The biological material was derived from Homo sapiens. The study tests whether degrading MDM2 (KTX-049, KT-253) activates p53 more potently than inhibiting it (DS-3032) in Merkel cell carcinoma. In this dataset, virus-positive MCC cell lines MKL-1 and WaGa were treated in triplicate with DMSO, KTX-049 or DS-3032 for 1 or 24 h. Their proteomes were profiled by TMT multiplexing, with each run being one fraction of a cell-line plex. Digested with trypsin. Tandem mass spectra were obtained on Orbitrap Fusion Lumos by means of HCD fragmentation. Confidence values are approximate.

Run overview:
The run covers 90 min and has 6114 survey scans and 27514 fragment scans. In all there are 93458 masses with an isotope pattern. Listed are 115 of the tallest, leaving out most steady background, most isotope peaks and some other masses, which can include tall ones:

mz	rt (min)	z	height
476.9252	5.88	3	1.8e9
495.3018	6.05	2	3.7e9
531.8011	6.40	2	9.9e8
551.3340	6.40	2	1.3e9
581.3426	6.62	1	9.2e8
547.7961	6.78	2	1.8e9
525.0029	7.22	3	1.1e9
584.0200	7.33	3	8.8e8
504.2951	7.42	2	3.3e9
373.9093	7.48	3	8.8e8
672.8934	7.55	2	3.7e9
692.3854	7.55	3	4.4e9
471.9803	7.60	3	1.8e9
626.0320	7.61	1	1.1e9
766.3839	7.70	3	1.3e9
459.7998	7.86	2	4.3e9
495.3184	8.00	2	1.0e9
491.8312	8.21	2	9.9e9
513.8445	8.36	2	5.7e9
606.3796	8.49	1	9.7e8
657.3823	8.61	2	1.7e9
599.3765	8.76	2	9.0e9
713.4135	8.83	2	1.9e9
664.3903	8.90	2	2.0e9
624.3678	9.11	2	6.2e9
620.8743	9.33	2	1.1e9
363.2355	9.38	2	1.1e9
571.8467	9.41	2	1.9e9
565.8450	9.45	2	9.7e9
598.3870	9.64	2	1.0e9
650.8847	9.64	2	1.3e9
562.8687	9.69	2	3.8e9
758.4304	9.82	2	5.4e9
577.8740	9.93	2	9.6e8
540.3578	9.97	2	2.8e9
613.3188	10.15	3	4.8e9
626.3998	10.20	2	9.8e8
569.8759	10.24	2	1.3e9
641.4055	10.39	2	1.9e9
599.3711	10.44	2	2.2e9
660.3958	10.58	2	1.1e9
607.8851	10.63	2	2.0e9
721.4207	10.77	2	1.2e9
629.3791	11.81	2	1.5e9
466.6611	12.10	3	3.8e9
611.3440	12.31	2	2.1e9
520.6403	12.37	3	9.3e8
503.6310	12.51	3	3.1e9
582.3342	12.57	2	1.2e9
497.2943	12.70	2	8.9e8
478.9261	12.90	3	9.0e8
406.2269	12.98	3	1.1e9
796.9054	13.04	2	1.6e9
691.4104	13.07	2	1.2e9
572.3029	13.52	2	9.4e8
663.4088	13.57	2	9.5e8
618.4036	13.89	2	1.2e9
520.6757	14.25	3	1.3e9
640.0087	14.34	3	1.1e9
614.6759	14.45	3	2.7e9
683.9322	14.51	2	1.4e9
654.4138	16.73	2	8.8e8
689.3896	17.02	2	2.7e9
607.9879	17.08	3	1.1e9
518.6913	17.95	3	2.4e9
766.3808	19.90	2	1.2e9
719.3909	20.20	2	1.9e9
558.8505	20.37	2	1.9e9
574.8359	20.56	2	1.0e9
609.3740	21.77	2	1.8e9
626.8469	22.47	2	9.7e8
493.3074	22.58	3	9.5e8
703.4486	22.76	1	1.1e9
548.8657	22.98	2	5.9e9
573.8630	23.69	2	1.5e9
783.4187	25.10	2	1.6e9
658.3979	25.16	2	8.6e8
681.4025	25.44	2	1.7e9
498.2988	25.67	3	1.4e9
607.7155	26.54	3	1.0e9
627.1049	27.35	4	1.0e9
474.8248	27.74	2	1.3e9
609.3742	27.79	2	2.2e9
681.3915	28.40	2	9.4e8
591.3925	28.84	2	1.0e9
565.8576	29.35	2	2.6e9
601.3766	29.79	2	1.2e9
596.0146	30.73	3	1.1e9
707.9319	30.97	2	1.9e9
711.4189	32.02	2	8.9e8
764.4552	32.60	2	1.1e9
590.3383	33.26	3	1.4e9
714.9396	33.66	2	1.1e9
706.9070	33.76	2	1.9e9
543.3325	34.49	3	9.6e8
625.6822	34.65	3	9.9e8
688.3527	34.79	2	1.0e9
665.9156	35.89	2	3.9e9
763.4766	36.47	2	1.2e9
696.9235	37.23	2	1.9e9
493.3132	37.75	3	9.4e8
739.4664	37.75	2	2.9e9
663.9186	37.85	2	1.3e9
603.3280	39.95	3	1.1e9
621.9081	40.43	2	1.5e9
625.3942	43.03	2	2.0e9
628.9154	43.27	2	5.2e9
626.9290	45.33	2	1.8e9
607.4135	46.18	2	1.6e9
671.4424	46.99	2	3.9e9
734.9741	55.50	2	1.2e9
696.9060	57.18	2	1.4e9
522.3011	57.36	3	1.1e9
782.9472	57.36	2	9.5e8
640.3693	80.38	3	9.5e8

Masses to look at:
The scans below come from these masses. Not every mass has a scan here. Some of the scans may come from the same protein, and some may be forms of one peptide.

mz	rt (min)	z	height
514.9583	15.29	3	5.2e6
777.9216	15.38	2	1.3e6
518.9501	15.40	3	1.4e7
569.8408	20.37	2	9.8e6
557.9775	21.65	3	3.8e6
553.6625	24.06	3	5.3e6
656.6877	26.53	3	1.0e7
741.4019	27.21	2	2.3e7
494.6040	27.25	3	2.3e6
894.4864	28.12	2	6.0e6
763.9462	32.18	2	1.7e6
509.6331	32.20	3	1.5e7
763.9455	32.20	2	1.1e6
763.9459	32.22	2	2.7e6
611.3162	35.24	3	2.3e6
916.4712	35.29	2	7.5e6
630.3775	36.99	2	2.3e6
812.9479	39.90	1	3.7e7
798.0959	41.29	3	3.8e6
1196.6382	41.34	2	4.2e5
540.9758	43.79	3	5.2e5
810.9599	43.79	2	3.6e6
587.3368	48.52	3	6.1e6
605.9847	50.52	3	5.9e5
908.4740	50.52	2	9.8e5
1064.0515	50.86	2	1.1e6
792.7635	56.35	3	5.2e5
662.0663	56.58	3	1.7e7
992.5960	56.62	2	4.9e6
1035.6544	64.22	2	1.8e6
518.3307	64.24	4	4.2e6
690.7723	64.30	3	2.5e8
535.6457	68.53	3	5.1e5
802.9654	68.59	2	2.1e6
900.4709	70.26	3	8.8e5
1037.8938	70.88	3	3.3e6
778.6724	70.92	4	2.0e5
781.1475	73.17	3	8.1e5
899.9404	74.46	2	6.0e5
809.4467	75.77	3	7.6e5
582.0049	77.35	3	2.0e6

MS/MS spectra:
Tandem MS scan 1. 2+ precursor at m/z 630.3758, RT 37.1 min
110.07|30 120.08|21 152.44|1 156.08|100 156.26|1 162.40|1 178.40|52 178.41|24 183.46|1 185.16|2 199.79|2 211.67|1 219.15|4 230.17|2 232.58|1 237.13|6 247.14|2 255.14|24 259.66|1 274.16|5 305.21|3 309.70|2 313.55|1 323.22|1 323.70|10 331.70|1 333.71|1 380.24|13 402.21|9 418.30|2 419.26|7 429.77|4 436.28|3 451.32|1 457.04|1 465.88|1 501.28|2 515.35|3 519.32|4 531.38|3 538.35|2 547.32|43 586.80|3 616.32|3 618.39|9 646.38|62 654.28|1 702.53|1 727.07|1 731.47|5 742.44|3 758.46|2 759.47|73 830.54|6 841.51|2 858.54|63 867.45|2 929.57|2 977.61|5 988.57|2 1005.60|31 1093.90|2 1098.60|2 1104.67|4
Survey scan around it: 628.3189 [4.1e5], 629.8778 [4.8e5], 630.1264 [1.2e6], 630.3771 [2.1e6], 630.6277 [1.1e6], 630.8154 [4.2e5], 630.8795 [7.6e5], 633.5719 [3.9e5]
What each peak is:
156.08: y1 +H
255.14: y2 +V
402.21: y3 +F
501.28: y4 +V
419.26: b1 +[TMTpro]-N
547.32: b2 +Q
646.38: b3 +V
759.47: b4 +L
858.54: b5 +V
1005.60: b6 +F
1104.67: b7 +V
237.13: y2-H2O
742.44: b4-NH3
841.51: b5-NH3
988.57: b6-NH3
519.32: a2
618.39: a3
731.47: a4
830.54: a5
977.61: a6
219.15: internal-VF-CO
247.14: internal-VF
110.07: imm H
120.08: imm F
305.21: cleaved tag
Match: [TMTpro]-NQVLVFVH
Estimated confidence: high

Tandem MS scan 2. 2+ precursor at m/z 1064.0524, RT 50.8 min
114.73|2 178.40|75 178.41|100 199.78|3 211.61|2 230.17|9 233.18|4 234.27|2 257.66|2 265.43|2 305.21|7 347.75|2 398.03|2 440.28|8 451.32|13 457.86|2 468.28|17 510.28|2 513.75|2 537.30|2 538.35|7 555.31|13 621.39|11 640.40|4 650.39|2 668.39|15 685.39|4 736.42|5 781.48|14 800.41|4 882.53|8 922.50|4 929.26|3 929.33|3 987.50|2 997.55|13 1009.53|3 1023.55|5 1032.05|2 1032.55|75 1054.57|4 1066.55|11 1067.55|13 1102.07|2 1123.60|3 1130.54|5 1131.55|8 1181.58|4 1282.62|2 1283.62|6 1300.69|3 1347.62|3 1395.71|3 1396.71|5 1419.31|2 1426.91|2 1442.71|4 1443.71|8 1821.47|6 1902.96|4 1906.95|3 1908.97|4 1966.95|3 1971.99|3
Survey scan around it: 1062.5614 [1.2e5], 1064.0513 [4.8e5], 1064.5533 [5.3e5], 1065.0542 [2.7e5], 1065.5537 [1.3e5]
What each peak is:
451.32: y1 +K[TMTpro]
538.35: y2 +S
685.39: y3 +M[Oxidation]
800.41: y4 +D
1130.54: y7 +GSW
468.28: b1 +[TMTpro]-Y
555.31: b2 +S
668.39: b3 +L
781.48: b4 +L
882.53: b5 +T
997.55: b6 +D
1054.57: b7 +G
1442.71: b10 +SWD
621.39: y3-CH4SO
736.42: y4-CH4SO
922.50: y5-CH4SO
1009.53: y6-CH4SO
1066.55: y7-CH4SO
1181.58: y8-CH4SO
1282.62: y9-CH4SO
1395.71: y10-CH4SO
537.30: b2-H2O
650.39: b3-H2O
1123.60: b8-H2O
440.28: a1
640.40: a3
1032.05: parent-CH4SO++
305.21: cleaved tag
1067.55: y7-CH4SO iso1
1396.71: y10-CH4SO iso1
Match: [TMTpro]-YSLLTDGSWDM[Oxidation]SK[TMTpro]
Estimated confidence: high

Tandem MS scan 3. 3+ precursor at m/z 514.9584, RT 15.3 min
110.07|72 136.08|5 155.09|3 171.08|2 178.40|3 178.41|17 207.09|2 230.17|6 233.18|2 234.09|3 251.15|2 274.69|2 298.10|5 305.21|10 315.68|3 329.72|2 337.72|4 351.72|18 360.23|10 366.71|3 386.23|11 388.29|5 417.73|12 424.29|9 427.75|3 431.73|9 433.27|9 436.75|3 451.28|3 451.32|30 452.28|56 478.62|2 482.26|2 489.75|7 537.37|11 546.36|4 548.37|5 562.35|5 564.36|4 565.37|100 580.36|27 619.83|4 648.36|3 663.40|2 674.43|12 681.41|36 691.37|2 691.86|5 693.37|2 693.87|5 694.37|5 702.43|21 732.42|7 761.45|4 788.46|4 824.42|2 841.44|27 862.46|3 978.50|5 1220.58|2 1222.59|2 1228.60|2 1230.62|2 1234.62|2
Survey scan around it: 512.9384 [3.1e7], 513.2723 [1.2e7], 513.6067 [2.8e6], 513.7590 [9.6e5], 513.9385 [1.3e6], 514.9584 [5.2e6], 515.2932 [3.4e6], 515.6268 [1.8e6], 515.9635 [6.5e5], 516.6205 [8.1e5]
What each peak is:
451.32: y1 +K[TMTpro]
580.36: y2 +E
681.41: y3 +T
841.44: y4 +C[Carbamidomethyl]
978.50: y5 +H
489.75: y5++
452.28: b1 +[TMTpro]-F
565.37: b2 +L
702.43: b3 +H
351.72: b3++
862.46: b4 +C[Carbamidomethyl]
431.73: b4++
482.26: b5++ +T
562.35: y2-H2O
663.40: y3-H2O
824.42: y4-NH3
424.29: a1
537.37: a2
674.43: a3
251.15: internal-LH
298.10: internal-HC[Carbamidomethyl]
110.07: imm H
305.21: cleaved tag
Match: [TMTpro]-FLHC[Carbamidomethyl]TEK[TMTpro]
Estimated confidence: high

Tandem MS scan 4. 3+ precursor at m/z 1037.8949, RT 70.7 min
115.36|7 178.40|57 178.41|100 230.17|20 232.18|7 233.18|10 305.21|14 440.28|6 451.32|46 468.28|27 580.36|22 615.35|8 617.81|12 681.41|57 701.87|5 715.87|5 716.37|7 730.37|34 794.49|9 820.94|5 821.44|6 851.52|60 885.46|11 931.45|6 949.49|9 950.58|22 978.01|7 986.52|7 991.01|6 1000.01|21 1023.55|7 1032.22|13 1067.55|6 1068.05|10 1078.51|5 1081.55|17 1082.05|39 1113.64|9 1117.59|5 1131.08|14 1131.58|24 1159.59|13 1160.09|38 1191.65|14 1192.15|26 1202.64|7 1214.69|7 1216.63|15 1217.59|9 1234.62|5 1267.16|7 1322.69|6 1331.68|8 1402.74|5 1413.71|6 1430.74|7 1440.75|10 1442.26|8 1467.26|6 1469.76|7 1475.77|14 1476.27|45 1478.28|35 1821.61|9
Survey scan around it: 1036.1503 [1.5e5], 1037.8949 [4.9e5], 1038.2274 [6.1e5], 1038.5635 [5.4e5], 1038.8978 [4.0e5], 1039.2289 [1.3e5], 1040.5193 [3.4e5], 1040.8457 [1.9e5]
What each peak is:
451.32: y1 +K[TMTpro]
580.36: y2 +E
681.41: y3 +T
794.49: y4 +I
851.52: y5 +G
950.58: y6 +V
1113.64: y7 +Y
1214.69: y8 +T
1191.65: y18++
1322.69: y20++ +FD
468.28: b1 +[TMTpro]-Y
615.35: b2 +F
730.37: b3 +D
931.45: b5 +NS
1078.51: b6 +F
1234.62: b7 +R
617.81: b7++
1331.68: b8 +P
1430.74: b9 +V
715.87: b9++
820.94: b11++ +PL
885.46: b12++ +E
949.49: b13++ +Q
1000.01: b14++ +T
1081.55: b15++ +Y
1131.08: b16++ +V
1159.59: b17++ +G
1217.59: b7-NH3
1413.71: b9-NH3
991.01: b14-H2O++
440.28: a1
1402.74: a9
1032.22: parent-NH3+++
305.21: cleaved tag
716.37: b9++ iso1
821.44: b11++ iso1
1082.05: b15++ iso1
1131.58: b16++ iso1
1192.15: y18++ iso1
Match: [TMTpro]-YFDNSFRPVPLEQTYVGITEK[TMTpro]
Estimated confidence: high

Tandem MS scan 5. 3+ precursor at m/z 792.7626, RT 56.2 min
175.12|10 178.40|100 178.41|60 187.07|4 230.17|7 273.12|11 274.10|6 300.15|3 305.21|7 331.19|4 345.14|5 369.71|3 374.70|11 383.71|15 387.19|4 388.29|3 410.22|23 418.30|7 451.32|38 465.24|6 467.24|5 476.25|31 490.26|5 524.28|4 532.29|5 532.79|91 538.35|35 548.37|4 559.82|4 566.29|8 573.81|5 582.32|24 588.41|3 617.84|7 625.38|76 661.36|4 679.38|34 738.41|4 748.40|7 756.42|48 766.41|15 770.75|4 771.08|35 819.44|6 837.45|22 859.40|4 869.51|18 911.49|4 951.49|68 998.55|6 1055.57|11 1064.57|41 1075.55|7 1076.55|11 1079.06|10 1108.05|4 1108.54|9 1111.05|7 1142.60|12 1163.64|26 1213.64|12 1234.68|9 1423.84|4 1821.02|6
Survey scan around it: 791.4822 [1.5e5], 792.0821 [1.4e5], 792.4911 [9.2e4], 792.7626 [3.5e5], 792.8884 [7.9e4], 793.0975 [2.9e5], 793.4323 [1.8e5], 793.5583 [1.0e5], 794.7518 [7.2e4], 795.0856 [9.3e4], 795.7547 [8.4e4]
What each peak is:
451.32: y1 +K[TMTpro]
538.35: y2 +S
625.38: y3 +S
756.42: y4 +M
869.51: y5 +L
998.55: y6 +E
1055.57: y7 +G
1142.60: y8 +S
1213.64: y9 +A
465.24: b1 +[TMTpro]-C[Carbamidomethyl]
566.29: b2 +T
679.38: b3 +L
766.41: b4 +S
837.45: b5 +A
951.49: b6 +N
1064.57: b7 +L
1163.64: b8 +V
1234.68: b9 +A
738.41: y4-H2O
369.71: y4-H2O++
661.36: b3-H2O
748.40: b4-H2O
819.44: b5-H2O
187.07: internal-GE
273.12: internal-SAN
274.10: internal-SGE
300.15: internal-GEL
345.14: internal-ASGE
387.19: internal-SGEL
305.21: cleaved tag
Match: [TMTpro]-C[Carbamidomethyl]TLSANLVASGELMSSK[TMTpro]
Estimated confidence: high

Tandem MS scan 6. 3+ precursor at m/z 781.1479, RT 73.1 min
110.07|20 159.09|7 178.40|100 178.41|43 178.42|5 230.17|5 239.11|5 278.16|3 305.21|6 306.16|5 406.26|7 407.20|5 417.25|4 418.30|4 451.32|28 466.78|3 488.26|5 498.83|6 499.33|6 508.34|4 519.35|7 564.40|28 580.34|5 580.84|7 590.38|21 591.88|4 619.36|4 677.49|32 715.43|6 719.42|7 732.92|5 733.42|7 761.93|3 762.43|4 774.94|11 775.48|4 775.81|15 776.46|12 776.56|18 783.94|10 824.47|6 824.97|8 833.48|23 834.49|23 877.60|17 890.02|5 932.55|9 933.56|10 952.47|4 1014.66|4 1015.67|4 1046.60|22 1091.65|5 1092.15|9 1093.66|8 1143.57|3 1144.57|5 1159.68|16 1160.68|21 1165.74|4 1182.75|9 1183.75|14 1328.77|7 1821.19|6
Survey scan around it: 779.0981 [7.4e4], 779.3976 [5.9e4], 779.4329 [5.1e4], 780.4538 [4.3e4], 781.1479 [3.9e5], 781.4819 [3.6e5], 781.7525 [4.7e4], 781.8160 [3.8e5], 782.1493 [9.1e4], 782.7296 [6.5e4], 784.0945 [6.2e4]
What each peak is:
451.32: y1 +K[TMTpro]
564.40: y2 +I
677.49: y3 +I
776.56: y4 +V
877.60: y5 +T
1014.66: y6 +H
1182.75: y8 +PA
591.88: y8++
406.26: b1 +[TMTpro]-T
519.35: b2 +L
590.38: b3 +A
776.46: b4 +W
833.48: b5 +G
932.55: b6 +V
1046.60: b7 +N
1159.68: b8 +L
732.92: b11++ +PAH
498.83: y6-H2O++
775.48: parent-NH3+++
239.11: internal-HT
306.16: internal-PAH
407.20: internal-PAHT
619.36: internal-PAHTVI
110.07: imm H
159.09: imm W
305.21: cleaved tag
499.33: y6-H2O++ iso1
733.42: b11++ iso1
834.49: b5 iso1
933.56: b6 iso1
1015.67: y6 iso1
1160.68: b8 iso1
Match: [TMTpro]-TLAWGVNLPAHTVIIK[TMTpro]
Estimated confidence: high

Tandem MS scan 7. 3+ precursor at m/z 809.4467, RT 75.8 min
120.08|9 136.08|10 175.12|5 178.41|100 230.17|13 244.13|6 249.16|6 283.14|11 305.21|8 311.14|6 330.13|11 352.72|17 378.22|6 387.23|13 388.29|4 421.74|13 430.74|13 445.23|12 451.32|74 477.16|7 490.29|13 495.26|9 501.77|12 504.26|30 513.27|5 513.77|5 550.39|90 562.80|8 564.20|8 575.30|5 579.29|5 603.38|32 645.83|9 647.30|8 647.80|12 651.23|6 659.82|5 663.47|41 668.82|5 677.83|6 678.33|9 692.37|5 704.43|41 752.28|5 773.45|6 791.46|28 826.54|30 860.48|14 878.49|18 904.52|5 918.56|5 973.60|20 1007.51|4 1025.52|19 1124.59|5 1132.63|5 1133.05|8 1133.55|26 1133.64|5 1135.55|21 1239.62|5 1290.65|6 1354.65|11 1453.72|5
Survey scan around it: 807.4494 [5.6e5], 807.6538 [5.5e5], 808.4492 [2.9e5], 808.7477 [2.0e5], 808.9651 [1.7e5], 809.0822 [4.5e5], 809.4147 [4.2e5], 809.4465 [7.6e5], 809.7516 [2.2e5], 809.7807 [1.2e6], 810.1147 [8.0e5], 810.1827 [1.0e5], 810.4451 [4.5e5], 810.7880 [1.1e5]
What each peak is:
451.32: y1 +K[TMTpro]
550.39: y2 +V
663.47: y3 +I
826.54: y4 +Y
973.60: y5 +F
490.29: b2 +[TMTpro]-GQ
603.38: b3 +L
704.43: b4 +T
791.46: b5 +S
878.49: b6 +S
1025.52: b7 +M[Oxidation]
1124.59: b8 +V
1239.62: b9 +D
1354.65: b10 +D
1453.72: b11 +V
773.45: b5-H2O
860.48: b6-H2O
1007.51: b7-H2O
1290.65: b10-CH4SO
283.14: internal-FY-CO
311.14: internal-FY
330.13: internal-VDD
477.16: internal-M[Oxidation]VDD
120.08: imm F
136.08: imm Y
305.21: cleaved tag
Match: [TMTpro]-GQLTSSM[Oxidation]VDDVFYIVK[TMTpro]
Estimated confidence: high

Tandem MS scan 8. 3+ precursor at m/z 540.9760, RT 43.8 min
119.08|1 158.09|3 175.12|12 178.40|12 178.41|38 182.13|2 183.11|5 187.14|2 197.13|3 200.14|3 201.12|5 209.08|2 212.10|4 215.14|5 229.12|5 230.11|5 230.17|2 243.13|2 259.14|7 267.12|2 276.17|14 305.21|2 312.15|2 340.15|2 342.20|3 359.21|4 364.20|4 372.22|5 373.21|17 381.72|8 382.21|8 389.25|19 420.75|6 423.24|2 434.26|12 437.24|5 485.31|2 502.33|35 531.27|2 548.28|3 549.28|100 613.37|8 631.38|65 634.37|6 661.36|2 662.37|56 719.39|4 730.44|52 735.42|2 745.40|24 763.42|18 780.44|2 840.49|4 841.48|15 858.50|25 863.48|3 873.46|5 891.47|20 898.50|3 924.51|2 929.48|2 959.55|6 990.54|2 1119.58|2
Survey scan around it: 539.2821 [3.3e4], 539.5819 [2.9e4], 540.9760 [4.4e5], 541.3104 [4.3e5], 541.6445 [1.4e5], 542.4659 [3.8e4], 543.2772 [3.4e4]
What each peak is:
175.12: y1 +R
276.17: y2 +T
389.25: y3 +L
502.33: y4 +L
631.38: y5 +E
730.44: y6 +V
858.50: y7 +Q
959.55: y8 +T
434.26: b1 +[TMTpro]-E
549.28: b2 +D
662.37: b3 +L
763.42: b4 +T
891.47: b5 +Q
990.54: b6 +V
1119.58: b7 +E
158.09: y1-NH3
259.14: y2-NH3
372.22: y3-NH3
485.31: y4-NH3
613.37: y5-H2O
840.49: y7-H2O
841.48: y7-NH3
420.75: y7-H2O++
531.27: b2-H2O
745.40: b4-H2O
873.46: b5-H2O
634.37: a3
735.42: a4
863.48: a5
187.14: internal-LT-CO
197.13: internal-LT-H2O
201.12: internal-DL-CO
212.10: internal-TQ-H2O
215.14: internal-LT
229.12: internal-DL
230.11: internal-TQ
243.13: internal-EL
342.20: internal-VEL
305.21: cleaved tag
Match: [TMTpro]-EDLTQVELLTR
Estimated confidence: high

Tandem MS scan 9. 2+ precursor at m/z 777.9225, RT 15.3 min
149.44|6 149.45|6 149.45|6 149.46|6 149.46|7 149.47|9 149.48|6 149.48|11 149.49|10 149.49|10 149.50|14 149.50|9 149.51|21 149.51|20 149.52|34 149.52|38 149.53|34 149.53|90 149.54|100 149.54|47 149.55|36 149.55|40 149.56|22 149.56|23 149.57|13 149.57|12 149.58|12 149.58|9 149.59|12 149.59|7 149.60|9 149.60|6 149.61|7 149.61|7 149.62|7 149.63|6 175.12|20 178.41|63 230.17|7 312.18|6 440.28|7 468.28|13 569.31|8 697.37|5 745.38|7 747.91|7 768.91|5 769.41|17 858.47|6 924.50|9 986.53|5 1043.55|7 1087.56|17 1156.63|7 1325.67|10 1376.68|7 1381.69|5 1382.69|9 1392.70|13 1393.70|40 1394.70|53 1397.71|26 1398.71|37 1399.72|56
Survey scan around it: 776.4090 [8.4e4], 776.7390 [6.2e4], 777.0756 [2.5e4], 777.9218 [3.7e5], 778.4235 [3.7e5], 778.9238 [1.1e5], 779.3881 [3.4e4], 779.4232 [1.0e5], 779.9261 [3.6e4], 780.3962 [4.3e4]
What each peak is:
175.12: y1 +R
312.18: y2 +H
569.31: y5 +GIS
697.37: y6 +Q
924.50: y8 +NL
1087.56: y9 +Y
468.28: b1 +[TMTpro]-Y
745.38: b3 +YN
858.47: b4 +L
986.53: b5 +Q
1043.55: b6 +G
1156.63: b7 +I
440.28: a1
768.91: parent-H2O++
769.41: parent-NH3++
Match: [TMTpro]-YYNLQGISHR
Estimated confidence: fairly high

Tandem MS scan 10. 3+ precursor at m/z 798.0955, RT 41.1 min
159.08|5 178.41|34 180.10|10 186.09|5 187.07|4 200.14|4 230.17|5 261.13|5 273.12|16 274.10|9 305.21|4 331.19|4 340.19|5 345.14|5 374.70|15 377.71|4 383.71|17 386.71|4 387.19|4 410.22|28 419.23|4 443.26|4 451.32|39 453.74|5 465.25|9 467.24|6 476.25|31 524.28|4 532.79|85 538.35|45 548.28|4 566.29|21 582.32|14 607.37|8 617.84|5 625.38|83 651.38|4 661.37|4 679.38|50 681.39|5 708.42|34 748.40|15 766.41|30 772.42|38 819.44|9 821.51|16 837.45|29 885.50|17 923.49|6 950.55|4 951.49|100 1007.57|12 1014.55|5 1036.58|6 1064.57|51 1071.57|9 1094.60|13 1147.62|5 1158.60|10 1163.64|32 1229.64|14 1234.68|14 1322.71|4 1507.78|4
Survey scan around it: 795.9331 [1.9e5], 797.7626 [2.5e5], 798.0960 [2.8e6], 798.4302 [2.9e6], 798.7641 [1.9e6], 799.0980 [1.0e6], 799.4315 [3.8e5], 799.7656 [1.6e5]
Against scan 5, the neutral mass is about 16.00 Da heavier. Shared peaks include that scan's b5, b6, b7, b8, b9, y1, y2 and y3. Moved by the same mass: scan 5's y4 to 772.42, y5 to 885.50, y6 to 1014.55, y7 to 1071.57, y8 to 1158.60.
What each peak is:
451.32: y1 +K[TMTpro]
538.35: y2 +S
625.38: y3 +S
772.42: y4 +M[Oxidation]
386.71: y4++
885.50: y5 +L
443.26: y5++
1014.55: y6 +E
1071.57: y7 +G
1158.60: y8 +S
1229.64: y9 +A
465.25: b1 +[TMTpro]-C[Carbamidomethyl]
566.29: b2 +T
679.38: b3 +L
766.41: b4 +S
837.45: b5 +A
951.49: b6 +N
1064.57: b7 +L
1163.64: b8 +V
1234.68: b9 +A
1507.78: b12 +SGE
607.37: y3-H2O
708.42: y4-CH4SO
377.71: y4-H2O++
821.51: y5-CH4SO
950.55: y6-CH4SO
1007.57: y7-CH4SO
1094.60: y8-CH4SO
548.28: b2-H2O
661.37: b3-H2O
748.40: b4-H2O
819.44: b5-H2O
651.38: a3
923.49: a6
1036.58: a7
159.08: internal-SA
186.09: internal-AN
187.07: internal-GE
261.13: internal-LM[Oxidation]
273.12: internal-SAN
274.10: internal-SGE
345.14: internal-ASGE
387.19: internal-SGEL
305.21: cleaved tag
Match: [TMTpro]-C[Carbamidomethyl]TLSANLVASGELM[Oxidation]SSK[TMTpro]
Estimated confidence: high

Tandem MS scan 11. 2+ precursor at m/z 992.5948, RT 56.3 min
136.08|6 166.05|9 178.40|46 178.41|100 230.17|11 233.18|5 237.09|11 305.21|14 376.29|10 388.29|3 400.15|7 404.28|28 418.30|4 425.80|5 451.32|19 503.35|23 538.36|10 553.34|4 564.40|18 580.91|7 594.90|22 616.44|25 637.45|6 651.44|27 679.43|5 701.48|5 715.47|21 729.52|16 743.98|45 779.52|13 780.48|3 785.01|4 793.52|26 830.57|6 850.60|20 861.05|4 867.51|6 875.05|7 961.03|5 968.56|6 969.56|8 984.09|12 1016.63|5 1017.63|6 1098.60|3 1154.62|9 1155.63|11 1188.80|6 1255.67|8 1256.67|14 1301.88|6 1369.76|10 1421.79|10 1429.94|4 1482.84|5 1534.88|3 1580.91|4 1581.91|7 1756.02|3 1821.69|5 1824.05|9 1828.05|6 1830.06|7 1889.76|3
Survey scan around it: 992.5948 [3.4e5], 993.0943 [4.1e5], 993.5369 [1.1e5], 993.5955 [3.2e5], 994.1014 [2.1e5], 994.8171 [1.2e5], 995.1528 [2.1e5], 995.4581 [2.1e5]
What each peak is:
451.32: y1 +K[TMTpro]
564.40: y2 +L
679.43: y3 +D
780.48: y4 +T
867.51: y5 +S
968.56: y6 +T
1154.62: y8 +GE
1255.67: y9 +T
1580.91: y12 +VLL
404.28: b1 +[TMTpro]-V
503.35: b2 +V
616.44: b3 +L
729.52: b4 +L
830.57: b5 +T
1016.63: b7 +GE
376.29: a1
305.21: cleaved tag
1017.63: b7 iso1
1155.63: y8 iso1
1581.91: y12 iso1
Match: [TMTpro]-VVLLTGETSTDLK[TMTpro]
Estimated confidence: high

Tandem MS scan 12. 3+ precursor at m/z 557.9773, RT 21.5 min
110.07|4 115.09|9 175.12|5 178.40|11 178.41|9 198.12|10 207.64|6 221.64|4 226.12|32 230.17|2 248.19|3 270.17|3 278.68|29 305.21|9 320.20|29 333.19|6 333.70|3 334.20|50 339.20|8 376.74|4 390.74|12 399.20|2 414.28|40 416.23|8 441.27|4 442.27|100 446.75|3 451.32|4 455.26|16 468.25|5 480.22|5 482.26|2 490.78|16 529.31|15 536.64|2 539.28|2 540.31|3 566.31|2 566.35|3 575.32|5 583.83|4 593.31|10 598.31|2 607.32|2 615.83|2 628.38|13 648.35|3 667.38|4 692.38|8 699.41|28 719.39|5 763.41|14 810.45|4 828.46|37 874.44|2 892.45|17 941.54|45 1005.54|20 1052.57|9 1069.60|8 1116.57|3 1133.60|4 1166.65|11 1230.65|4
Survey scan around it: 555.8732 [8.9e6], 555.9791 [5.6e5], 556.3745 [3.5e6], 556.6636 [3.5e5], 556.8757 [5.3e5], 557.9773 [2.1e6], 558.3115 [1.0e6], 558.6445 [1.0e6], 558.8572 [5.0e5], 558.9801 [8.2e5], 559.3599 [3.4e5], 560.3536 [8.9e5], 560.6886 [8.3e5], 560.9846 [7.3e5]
What each peak is:
175.12: y1 +R
333.19: y3 +GT
480.22: y4 +M[Oxidation]
593.31: y5 +L
692.38: y6 +V
763.41: y7 +A
892.45: y8 +E
1005.54: y9 +L
1133.60: y10 +Q
1230.65: y11 +P
615.83: y11++
442.27: b1 +[TMTpro]-H
221.64: b1++
270.17: b2++ +P
667.38: b3 +Q
334.20: b3++
390.74: b4++ +L
455.26: b5++ +E
490.78: b6++ +A
540.31: b7++ +V
416.23: y4-CH4SO
529.31: y5-CH4SO
628.38: y6-CH4SO
699.41: y7-CH4SO
828.46: y8-CH4SO
874.44: y8-H2O
941.54: y9-CH4SO
1069.60: y10-CH4SO
1116.57: y10-NH3
1166.65: y11-CH4SO
583.83: y11-CH4SO++
607.32: y11-NH3++
446.75: b5-NH3++
482.26: b6-NH3++
414.28: a1
536.64: parent-CH4SO+++
198.12: internal-PQ-CO
226.12: internal-PQ
339.20: internal-PQL
468.25: internal-PQLE
539.28: internal-PQLEA
110.07: imm H
305.21: cleaved tag
Match: [TMTpro]-HPQLEAVLM[Oxidation]GTR
Estimated confidence: high

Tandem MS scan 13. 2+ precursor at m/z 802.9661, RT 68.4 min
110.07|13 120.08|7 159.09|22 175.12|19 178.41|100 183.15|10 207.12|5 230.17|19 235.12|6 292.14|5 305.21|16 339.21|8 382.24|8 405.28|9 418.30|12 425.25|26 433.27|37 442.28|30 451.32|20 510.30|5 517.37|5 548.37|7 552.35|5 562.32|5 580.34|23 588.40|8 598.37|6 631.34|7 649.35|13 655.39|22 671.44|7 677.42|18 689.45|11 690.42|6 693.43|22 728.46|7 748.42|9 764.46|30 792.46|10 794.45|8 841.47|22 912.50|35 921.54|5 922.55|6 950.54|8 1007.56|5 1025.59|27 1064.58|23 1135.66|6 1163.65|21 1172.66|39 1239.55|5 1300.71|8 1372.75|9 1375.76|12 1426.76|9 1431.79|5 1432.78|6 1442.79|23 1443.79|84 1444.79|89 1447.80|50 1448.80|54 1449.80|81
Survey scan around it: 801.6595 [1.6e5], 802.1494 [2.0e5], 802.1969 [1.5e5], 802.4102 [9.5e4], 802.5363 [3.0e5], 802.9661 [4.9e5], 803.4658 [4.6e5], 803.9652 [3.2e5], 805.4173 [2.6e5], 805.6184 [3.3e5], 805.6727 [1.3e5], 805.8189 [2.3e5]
What each peak is:
175.12: y1 +R
442.28: y4 +PLG
598.37: y6 +GV
655.39: y7 +G
841.47: y8 +W
912.50: y9 +A
1025.59: y10 +L
1172.66: y11 +F
433.27: b1 +[TMTpro]-Q
580.34: b2 +F
693.43: b3 +L
764.46: b4 +A
950.54: b5 +W
1007.56: b6 +G
1064.58: b7 +G
1163.65: b8 +V
425.25: y4-NH3
405.28: a1
552.35: a2
922.55: a5
1135.66: a8
794.45: parent-NH3++
120.08: imm F
159.09: imm W
305.21: cleaved tag
Match: [TMTpro]-QFLAWGGVPLGR
Estimated confidence: high

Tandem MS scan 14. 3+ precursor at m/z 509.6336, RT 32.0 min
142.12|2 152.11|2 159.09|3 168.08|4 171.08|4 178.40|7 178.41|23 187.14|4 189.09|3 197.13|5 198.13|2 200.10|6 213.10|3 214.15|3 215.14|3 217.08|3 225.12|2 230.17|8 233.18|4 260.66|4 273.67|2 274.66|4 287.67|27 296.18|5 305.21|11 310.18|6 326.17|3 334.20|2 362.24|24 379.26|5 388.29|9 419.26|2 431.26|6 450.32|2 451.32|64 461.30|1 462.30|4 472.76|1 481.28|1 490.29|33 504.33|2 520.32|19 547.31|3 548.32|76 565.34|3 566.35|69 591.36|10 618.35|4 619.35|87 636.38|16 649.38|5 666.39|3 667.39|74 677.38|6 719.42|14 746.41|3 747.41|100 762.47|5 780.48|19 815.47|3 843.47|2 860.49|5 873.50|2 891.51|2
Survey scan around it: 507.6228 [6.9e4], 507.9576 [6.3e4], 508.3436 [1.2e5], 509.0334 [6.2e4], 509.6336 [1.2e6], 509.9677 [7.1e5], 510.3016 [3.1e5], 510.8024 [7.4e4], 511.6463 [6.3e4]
What each peak is:
451.32: y1 +K[TMTpro]
566.35: y2 +D
667.39: y3 +T
334.20: y3++
780.48: y4 +L
490.29: y6++ +AQ
362.24: b1 +[TMTpro]-G
548.32: b2 +W
619.35: b3 +A
747.41: b4 +Q
860.49: b5 +L
649.38: y3-H2O
762.47: y4-H2O
891.51: y5-NH3
843.47: b5-NH3
520.32: a2
591.36: a3
719.42: a4
187.14: internal-LT-CO
189.09: internal-TD-CO
197.13: internal-LT-H2O
200.10: internal-AQ
215.14: internal-LT
217.08: internal-TD
159.09: imm W
305.21: cleaved tag
Match: [TMTpro]-GWAQLTDK[TMTpro]
Estimated confidence: high

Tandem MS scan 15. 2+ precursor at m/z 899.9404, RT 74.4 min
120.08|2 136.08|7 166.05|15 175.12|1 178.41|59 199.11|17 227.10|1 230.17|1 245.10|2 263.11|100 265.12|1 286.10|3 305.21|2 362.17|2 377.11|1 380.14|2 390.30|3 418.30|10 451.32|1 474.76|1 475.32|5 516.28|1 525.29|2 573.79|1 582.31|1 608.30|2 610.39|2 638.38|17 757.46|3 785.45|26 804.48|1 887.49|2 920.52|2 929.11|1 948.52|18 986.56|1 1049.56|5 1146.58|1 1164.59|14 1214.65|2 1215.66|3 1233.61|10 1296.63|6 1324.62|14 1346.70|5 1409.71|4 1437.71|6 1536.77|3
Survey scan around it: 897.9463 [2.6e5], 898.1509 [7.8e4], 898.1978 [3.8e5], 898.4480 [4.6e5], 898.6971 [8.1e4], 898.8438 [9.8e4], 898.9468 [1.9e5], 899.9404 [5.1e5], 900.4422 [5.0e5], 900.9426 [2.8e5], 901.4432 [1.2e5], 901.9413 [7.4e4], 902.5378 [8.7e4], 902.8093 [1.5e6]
What each peak is:
166.05: y1 +M[Oxidation]
263.11: y2 +P
362.17: y3 +V
418.30: b1 +[TMTpro]-I
475.32: b2 +G
638.38: b3 +Y
785.45: b4 +F
948.52: b5 +Y
1049.56: b6 +T
1164.59: b7 +D
1324.62: b8 +C[Carbamidomethyl]
1437.71: b9 +L
1536.77: b10 +V
199.11: y2-CH4SO
245.10: y2-H2O
1146.58: b7-H2O
390.30: a1
610.39: a3
757.46: a4
920.52: a5
1296.63: a8
1409.71: a9
265.12: internal-YT
377.11: internal-TDC[Carbamidomethyl]
380.14: internal-YTD
120.08: imm F
136.08: imm Y
305.21: cleaved tag
Match: [TMTpro]-IGYFYTDC[Carbamidomethyl]LVPM[Oxidation]
Estimated confidence: high

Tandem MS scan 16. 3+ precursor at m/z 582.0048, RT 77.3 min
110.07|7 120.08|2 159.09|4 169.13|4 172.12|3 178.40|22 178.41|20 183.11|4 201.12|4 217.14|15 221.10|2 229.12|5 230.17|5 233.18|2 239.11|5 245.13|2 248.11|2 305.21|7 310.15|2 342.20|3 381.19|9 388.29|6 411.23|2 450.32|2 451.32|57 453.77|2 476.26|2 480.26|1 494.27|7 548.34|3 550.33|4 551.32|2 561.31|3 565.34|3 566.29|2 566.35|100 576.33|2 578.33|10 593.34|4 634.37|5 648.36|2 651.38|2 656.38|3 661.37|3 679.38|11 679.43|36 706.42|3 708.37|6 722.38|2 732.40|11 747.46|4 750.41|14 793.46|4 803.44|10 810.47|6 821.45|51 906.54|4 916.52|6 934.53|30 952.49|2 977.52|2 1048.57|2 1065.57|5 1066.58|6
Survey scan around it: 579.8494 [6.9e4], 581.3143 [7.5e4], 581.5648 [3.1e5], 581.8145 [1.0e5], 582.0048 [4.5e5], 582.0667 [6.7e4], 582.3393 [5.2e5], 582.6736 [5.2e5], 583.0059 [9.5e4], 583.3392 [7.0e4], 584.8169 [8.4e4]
What each peak is:
451.32: y1 +K[TMTpro]
566.35: y2 +D
679.43: y3 +L
810.47: y4 +M
229.12: b2 +LD
342.20: b3 +L
578.33: b5 +VH
679.38: b6 +T
750.41: b7 +A
821.45: b8 +A
411.23: b8++
934.53: b9 +L
1065.57: b10 +M
548.34: y2-H2O
661.37: b6-H2O
732.40: b7-H2O
803.44: b8-H2O
916.52: b9-H2O
201.12: a2
550.33: a5
651.38: a6
793.46: a8
906.54: a9
576.33: parent-NH3+++
217.14: internal-LM-CO
221.10: internal-HT-H2O
239.11: internal-HT
245.13: internal-LM
310.15: internal-HTA
381.19: internal-HTAA
110.07: imm H
305.21: cleaved tag
1066.58: b10 iso1
Match: LDLVHTAALMLDK[TMTpro]
Estimated confidence: high

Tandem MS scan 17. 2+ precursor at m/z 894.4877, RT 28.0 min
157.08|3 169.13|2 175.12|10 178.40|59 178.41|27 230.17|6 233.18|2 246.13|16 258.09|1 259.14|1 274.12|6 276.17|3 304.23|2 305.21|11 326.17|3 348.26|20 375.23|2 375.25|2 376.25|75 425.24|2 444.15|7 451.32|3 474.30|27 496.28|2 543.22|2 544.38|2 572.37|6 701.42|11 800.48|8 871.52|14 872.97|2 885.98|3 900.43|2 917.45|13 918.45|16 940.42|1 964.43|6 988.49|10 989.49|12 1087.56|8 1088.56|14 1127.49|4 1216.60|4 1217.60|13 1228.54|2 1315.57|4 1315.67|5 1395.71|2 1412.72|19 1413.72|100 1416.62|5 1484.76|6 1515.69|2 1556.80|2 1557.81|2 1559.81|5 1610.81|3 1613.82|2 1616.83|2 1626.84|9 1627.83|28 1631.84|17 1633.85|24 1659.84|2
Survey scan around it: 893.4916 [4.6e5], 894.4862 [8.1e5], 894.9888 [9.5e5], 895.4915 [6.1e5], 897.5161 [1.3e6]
What each peak is:
175.12: y1 +R
276.17: y2 +T
375.23: y3 +V
474.30: y4 +V
917.45: y8
988.49: y9 +A
1087.56: y10 +V
1216.60: y11 +E
1315.67: y12 +V
1412.72: y13 +P
376.25: b1 +[TMTpro]-A
572.37: b3 +PV
701.42: b4 +E
800.48: b5 +V
871.52: b6 +A
1413.72: b11
259.14: y2-NH3
900.43: y8-NH3
1395.71: b11-H2O
348.26: a1
544.38: a3
258.09: internal-PC[Carbamidomethyl]
326.17: internal-PVE
425.24: internal-PVEV
444.15: internal-PC[Carbamidomethyl]AD
496.28: internal-PVEVA
543.22: internal-PC[Carbamidomethyl]ADV
305.21: cleaved tag
989.49: y9 iso1
Match: [TMTpro]-APVEVAPC[Carbamidomethyl]ADVVTR
Estimated confidence: high

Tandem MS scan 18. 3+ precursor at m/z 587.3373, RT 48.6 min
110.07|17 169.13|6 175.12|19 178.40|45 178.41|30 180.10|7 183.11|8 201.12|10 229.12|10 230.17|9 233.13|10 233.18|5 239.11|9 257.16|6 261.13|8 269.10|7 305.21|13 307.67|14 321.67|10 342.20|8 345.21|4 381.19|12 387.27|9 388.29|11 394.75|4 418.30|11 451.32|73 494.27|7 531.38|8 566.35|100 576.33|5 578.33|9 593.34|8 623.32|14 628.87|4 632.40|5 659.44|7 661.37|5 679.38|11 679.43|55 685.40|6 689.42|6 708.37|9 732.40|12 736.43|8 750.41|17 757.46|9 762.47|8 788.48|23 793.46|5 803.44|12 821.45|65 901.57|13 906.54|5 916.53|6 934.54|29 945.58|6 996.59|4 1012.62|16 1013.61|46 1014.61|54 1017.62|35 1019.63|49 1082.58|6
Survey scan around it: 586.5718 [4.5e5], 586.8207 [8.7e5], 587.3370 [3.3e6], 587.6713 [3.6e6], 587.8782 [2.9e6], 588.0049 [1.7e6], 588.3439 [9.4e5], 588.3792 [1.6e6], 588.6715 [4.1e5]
Compared with scan 16, the neutral mass is about 16.00 Da heavier. Recurring here: scan 16's b5, b6, b7, b8, b9, y1, y2 and y3.
What each peak is:
451.32: y1 +K[TMTpro]
566.35: y2 +D
679.43: y3 +L
229.12: b2 +LD
342.20: b3 +L
578.33: b5 +VH
679.38: b6 +T
750.41: b7 +A
821.45: b8 +A
934.54: b9 +L
762.47: y4-CH4SO
1017.62: y7-CH4SO
661.37: b6-H2O
732.40: b7-H2O
803.44: b8-H2O
916.53: b9-H2O
201.12: a2
793.46: a8
906.54: a9
233.13: internal-LM[Oxidation]-CO
239.11: internal-HT
261.13: internal-LM[Oxidation]
381.19: internal-HTAA
110.07: imm H
305.21: cleaved tag
Match: LDLVHTAALM[Oxidation]LDK[TMTpro]
Estimated confidence: high

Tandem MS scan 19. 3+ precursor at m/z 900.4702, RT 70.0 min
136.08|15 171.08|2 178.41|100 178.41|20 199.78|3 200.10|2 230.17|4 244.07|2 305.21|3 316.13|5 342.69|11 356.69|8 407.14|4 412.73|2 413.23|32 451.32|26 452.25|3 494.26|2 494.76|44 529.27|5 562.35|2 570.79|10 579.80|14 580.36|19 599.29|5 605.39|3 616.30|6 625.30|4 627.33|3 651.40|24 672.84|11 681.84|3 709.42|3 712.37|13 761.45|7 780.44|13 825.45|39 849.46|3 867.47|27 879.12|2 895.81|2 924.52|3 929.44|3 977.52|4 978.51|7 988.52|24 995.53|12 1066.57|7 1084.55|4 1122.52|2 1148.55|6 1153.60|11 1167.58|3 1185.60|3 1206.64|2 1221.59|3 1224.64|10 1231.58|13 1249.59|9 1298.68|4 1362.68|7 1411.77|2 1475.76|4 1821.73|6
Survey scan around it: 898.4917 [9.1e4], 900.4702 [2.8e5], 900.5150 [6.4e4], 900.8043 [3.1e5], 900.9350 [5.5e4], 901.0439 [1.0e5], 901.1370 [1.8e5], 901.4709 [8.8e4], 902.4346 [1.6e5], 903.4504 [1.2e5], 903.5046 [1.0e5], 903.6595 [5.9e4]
What each peak is:
451.32: y1 +K[TMTpro]
580.36: y2 +E
651.40: y3 +A
780.44: y4 +E
867.47: y5 +S
995.53: y6 +Q
1066.57: y7 +A
1153.60: y8 +S
1224.64: y9 +A
452.25: b1 +[TMTpro]-M[Oxidation]
599.29: b2 +M[Oxidation]
712.37: b3 +I
825.45: b4 +L
988.52: b5 +Y
1148.55: b6 +C[Carbamidomethyl]
1249.59: b7 +T
1362.68: b8 +L
1475.76: b9 +L
562.35: y2-H2O
849.46: y5-H2O
977.52: y6-H2O
978.51: y6-NH3
1206.64: y9-H2O
761.45: b4-CH4SO
924.52: b5-CH4SO
1084.55: b6-CH4SO
1185.60: b7-CH4SO
1231.58: b7-H2O
1298.68: b8-CH4SO
1411.77: b9-CH4SO
1221.59: a7
200.10: internal-AQ
136.08: imm Y
305.21: cleaved tag
Match: [TMTpro]-M[Oxidation]M[Oxidation]ILYC[Carbamidomethyl]TLLASAQSEAEK[TMTpro]
Estimated confidence: high

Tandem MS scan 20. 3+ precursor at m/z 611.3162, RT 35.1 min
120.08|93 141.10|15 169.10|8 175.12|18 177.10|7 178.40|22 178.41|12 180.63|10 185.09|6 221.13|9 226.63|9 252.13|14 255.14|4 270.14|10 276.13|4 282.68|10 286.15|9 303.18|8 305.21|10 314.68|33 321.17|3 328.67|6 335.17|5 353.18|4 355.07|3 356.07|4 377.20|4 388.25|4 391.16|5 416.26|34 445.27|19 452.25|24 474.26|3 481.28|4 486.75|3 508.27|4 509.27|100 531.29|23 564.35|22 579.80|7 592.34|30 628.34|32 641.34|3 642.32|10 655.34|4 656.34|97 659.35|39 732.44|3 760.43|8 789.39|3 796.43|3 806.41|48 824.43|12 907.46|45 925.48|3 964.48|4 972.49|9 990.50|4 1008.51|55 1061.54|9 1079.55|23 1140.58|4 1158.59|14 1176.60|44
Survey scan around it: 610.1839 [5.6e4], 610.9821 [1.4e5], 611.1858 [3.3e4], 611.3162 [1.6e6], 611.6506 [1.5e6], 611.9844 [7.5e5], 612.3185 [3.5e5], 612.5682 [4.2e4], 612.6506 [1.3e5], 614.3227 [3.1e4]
What each peak is:
175.12: y1 +R
303.18: y2 +Q
416.26: y3 +I
531.29: y4 +D
659.35: y5 +Q
806.41: y6 +F
907.46: y7 +T
1008.51: y8 +T
1079.55: y9 +A
1176.60: y10 +P
452.25: b1 +[TMTpro]-M[Oxidation]
509.27: b2 +G
656.34: b3 +F
824.43: b5 +PA
925.48: b6 +T
286.15: y2-NH3
641.34: y5-H2O
642.32: y5-NH3
321.17: y5-H2O++
789.39: y6-NH3
990.50: y8-H2O
1061.54: y9-H2O
1158.59: y10-H2O
579.80: y10-H2O++
445.27: b2-CH4SO
592.34: b3-CH4SO
760.43: b5-CH4SO
481.28: a2
628.34: a3
796.43: a5
141.10: internal-PA-CO
169.10: internal-PA
252.13: internal-PAT-H2O
270.14: internal-PAT
276.13: internal-FQ
391.16: internal-FQD
120.08: imm F
305.21: cleaved tag
Match: [TMTpro]-M[Oxidation]GFPATTFQDIQR
Estimated confidence: high

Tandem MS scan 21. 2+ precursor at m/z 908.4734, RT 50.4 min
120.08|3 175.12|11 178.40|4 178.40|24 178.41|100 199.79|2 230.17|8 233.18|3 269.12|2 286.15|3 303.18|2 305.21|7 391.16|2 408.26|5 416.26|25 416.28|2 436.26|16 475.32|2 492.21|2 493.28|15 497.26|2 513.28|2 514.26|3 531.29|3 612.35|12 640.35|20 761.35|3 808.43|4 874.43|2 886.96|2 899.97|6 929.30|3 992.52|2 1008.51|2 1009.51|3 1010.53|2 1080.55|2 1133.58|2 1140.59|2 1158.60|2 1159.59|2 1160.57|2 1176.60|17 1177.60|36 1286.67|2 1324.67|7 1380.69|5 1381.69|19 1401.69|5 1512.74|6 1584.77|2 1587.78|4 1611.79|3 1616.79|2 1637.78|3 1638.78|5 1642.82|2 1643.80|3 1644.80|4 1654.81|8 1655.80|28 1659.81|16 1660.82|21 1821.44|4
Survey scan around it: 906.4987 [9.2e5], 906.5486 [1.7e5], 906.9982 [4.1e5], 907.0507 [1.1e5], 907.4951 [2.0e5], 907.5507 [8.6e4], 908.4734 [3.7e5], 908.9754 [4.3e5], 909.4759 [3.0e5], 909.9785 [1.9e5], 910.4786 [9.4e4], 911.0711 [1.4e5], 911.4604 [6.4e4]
Relative to scan 20, this peptide measures about 15.99 Da lighter. Recurring here: scan 20's y1, y2, y3, y4, y8 and y10. Shifted by that mass: scan 20's b1 to 436.26, b2 to 493.28, b3 to 640.35, b5 to 808.43.
What each peak is:
175.12: y1 +R
303.18: y2 +Q
416.26: y3 +I
531.29: y4 +D
1008.51: y8
1176.60: y10 +PA
1380.69: y12 +GF
436.26: b1 +[TMTpro]-M
493.28: b2 +G
640.35: b3 +F
808.43: b5 +PA
1010.53: b7 +TT
286.15: y2-NH3
513.28: y4-H2O
514.26: y4-NH3
1158.60: y10-H2O
992.52: b7-H2O
408.26: a1
612.35: a3
391.16: internal-FQD
492.21: internal-TFQD
120.08: imm F
305.21: cleaved tag
1159.59: y10-H2O iso1
Match: [TMTpro]-MGFPATTFQDIQR
Estimated confidence: high

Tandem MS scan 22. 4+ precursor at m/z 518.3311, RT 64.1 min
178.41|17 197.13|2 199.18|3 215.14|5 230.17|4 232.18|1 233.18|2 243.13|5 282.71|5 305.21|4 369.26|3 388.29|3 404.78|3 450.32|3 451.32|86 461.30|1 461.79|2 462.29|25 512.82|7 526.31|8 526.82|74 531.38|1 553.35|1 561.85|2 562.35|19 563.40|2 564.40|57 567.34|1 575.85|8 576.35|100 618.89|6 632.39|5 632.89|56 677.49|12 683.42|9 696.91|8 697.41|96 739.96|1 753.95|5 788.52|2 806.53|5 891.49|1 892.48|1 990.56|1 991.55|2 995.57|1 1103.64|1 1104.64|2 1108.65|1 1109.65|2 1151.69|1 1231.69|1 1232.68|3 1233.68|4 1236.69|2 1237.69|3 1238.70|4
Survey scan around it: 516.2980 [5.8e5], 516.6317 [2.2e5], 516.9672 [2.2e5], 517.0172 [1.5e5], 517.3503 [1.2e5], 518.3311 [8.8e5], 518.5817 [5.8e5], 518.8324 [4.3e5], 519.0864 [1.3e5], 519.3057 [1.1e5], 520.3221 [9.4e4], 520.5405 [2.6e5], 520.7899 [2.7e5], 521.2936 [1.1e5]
What each peak is:
451.32: y1 +K[TMTpro]
564.40: y2 +L
282.71: y2++
677.49: y3 +I
806.53: y4 +E
369.26: b1++ +[TMTpro]-K[TMTpro]
404.78: b2++ +A
462.29: b3++ +D
526.82: b4++ +E
1151.69: b5 +V
576.35: b5++
632.89: b6++ +L
697.41: b7++ +E
753.95: b8++ +I
788.52: y4-H2O
567.34: b5-H2O++
215.14: internal-LE-CO
243.13: internal-LE
305.21: cleaved tag
Match: [TMTpro]-K[TMTpro]ADEVLEILK[TMTpro]
Estimated confidence: high

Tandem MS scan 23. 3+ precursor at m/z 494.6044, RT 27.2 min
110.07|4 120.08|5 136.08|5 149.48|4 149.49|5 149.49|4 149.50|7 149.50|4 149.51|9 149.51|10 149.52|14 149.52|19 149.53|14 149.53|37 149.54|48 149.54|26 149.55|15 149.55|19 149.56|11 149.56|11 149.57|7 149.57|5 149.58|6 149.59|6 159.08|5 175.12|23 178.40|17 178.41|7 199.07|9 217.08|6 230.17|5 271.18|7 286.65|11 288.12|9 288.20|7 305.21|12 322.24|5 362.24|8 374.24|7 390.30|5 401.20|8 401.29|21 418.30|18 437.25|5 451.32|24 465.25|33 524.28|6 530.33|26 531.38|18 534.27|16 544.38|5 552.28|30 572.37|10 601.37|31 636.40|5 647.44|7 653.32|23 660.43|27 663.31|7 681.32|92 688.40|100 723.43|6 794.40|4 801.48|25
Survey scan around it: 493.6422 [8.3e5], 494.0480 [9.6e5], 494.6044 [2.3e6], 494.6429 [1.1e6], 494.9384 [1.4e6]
What each peak is:
175.12: y1 +R
288.20: y2 +I
401.29: y3 +L
530.33: y4 +E
601.37: y5 +A
688.40: y6 +S
801.48: y7 +I
465.25: b1 +[TMTpro]-C[Carbamidomethyl]
552.28: b2 +S
681.32: b3 +E
794.40: b4 +I
271.18: y2-NH3
534.27: b2-H2O
663.31: b3-H2O
437.25: a1
524.28: a2
653.32: a3
159.08: internal-SA
199.07: internal-SE-H2O
217.08: internal-SE
288.12: internal-SAE
401.20: internal-EISA
305.21: cleaved tag
Match: [TMTpro]-C[Carbamidomethyl]SEISAELIR
Estimated confidence: high

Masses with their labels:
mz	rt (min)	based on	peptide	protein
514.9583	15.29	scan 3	[TMTpro]-FLHC[Carbamidomethyl]TEK[TMTpro]	SNRNP200
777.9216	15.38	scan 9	[TMTpro]-YYNLQGISHR	SNRNP200
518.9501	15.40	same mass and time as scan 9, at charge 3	[TMTpro]-YYNLQGISHR	SNRNP200
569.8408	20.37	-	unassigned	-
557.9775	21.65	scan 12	[TMTpro]-HPQLEAVLM[Oxidation]GTR	FLAD1
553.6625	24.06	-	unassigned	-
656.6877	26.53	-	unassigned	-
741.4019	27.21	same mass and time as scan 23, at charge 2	[TMTpro]-C[Carbamidomethyl]SEISAELIR	COG4
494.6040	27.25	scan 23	[TMTpro]-C[Carbamidomethyl]SEISAELIR	COG4
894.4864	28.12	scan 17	[TMTpro]-APVEVAPC[Carbamidomethyl]ADVVTR	CEP192
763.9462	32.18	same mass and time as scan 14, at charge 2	[TMTpro]-GWAQLTDK[TMTpro]	SNRNP200
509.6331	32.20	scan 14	[TMTpro]-GWAQLTDK[TMTpro]	SNRNP200
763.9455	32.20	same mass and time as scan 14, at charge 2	[TMTpro]-GWAQLTDK[TMTpro]	SNRNP200
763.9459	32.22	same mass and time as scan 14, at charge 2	[TMTpro]-GWAQLTDK[TMTpro]	SNRNP200
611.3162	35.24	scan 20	[TMTpro]-M[Oxidation]GFPATTFQDIQR	COG4
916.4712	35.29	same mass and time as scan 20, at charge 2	[TMTpro]-M[Oxidation]GFPATTFQDIQR	COG4
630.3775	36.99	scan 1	[TMTpro]-NQVLVFVH	SNRNP200
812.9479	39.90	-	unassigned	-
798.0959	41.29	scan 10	[TMTpro]-C[Carbamidomethyl]TLSANLVASGELM[Oxidation]SSK[TMTpro]	SNRNP200
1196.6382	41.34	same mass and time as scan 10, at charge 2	[TMTpro]-C[Carbamidomethyl]TLSANLVASGELM[Oxidation]SSK[TMTpro]	SNRNP200
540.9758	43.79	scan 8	[TMTpro]-EDLTQVELLTR	CEP192
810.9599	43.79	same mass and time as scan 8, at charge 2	[TMTpro]-EDLTQVELLTR	CEP192
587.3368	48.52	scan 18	LDLVHTAALM[Oxidation]LDK[TMTpro]	SNRNP200
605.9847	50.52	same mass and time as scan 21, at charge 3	[TMTpro]-MGFPATTFQDIQR	COG4
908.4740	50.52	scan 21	[TMTpro]-MGFPATTFQDIQR	COG4
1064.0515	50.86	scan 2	[TMTpro]-YSLLTDGSWDM[Oxidation]SK[TMTpro]	ERI1
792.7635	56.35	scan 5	[TMTpro]-C[Carbamidomethyl]TLSANLVASGELMSSK[TMTpro]	SNRNP200
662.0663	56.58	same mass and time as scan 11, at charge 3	[TMTpro]-VVLLTGETSTDLK[TMTpro]	SNRNP200
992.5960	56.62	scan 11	[TMTpro]-VVLLTGETSTDLK[TMTpro]	SNRNP200
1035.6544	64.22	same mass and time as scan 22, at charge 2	[TMTpro]-K[TMTpro]ADEVLEILK[TMTpro]	SNRNP200
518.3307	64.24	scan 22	[TMTpro]-K[TMTpro]ADEVLEILK[TMTpro]	SNRNP200
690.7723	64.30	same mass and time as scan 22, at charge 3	[TMTpro]-K[TMTpro]ADEVLEILK[TMTpro]	SNRNP200
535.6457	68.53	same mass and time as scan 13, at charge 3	[TMTpro]-QFLAWGGVPLGR	CEP192
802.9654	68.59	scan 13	[TMTpro]-QFLAWGGVPLGR	CEP192
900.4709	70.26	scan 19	[TMTpro]-M[Oxidation]M[Oxidation]ILYC[Carbamidomethyl]TLLASAQSEAEK[TMTpro]	SNRNP200
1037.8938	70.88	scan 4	[TMTpro]-YFDNSFRPVPLEQTYVGITEK[TMTpro]	SNRNP200
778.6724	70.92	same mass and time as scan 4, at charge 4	[TMTpro]-YFDNSFRPVPLEQTYVGITEK[TMTpro]	SNRNP200
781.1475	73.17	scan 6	[TMTpro]-TLAWGVNLPAHTVIIK[TMTpro]	SNRNP200
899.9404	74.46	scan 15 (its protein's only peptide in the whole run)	[TMTpro]-IGYFYTDC[Carbamidomethyl]LVPM[Oxidation]	PSMG2 (rests on one peptide)
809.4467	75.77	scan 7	[TMTpro]-GQLTSSM[Oxidation]VDDVFYIVK[TMTpro]	COG4
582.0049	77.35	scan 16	LDLVHTAALMLDK[TMTpro]	SNRNP200

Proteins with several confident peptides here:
- Scans 1, 3, 4, 5, 6, 9, 10, 11, 14, 16, 18, 19 and 22: 11 peptides of U5 small nuclear ribonucleoprotein 200 kDa helicase (SNRNP200, O75643). These scans cover residues 238-254, 285-294, 326-343, 675-695, 719-726, 814-829, 954-966, 1103-1110, 1405-1417, 1589-1595 and 1770-1779 of its 2136 residues.
- Scans 7, 20, 21 and 23: 3 peptides of Conserved oligomeric Golgi complex subunit 4 (COG4, Q9H9E3). These scans cover residues 25-34, 444-459 and 499-511 of its 785 residues.
- Scans 8, 13 and 17: 3 peptides of Centrosomal protein of 192 kDa (CEP192, Q8TEP8). These scans cover residues 1555-1568, 1770-1781 and 2230-2240 of its 2537 residues.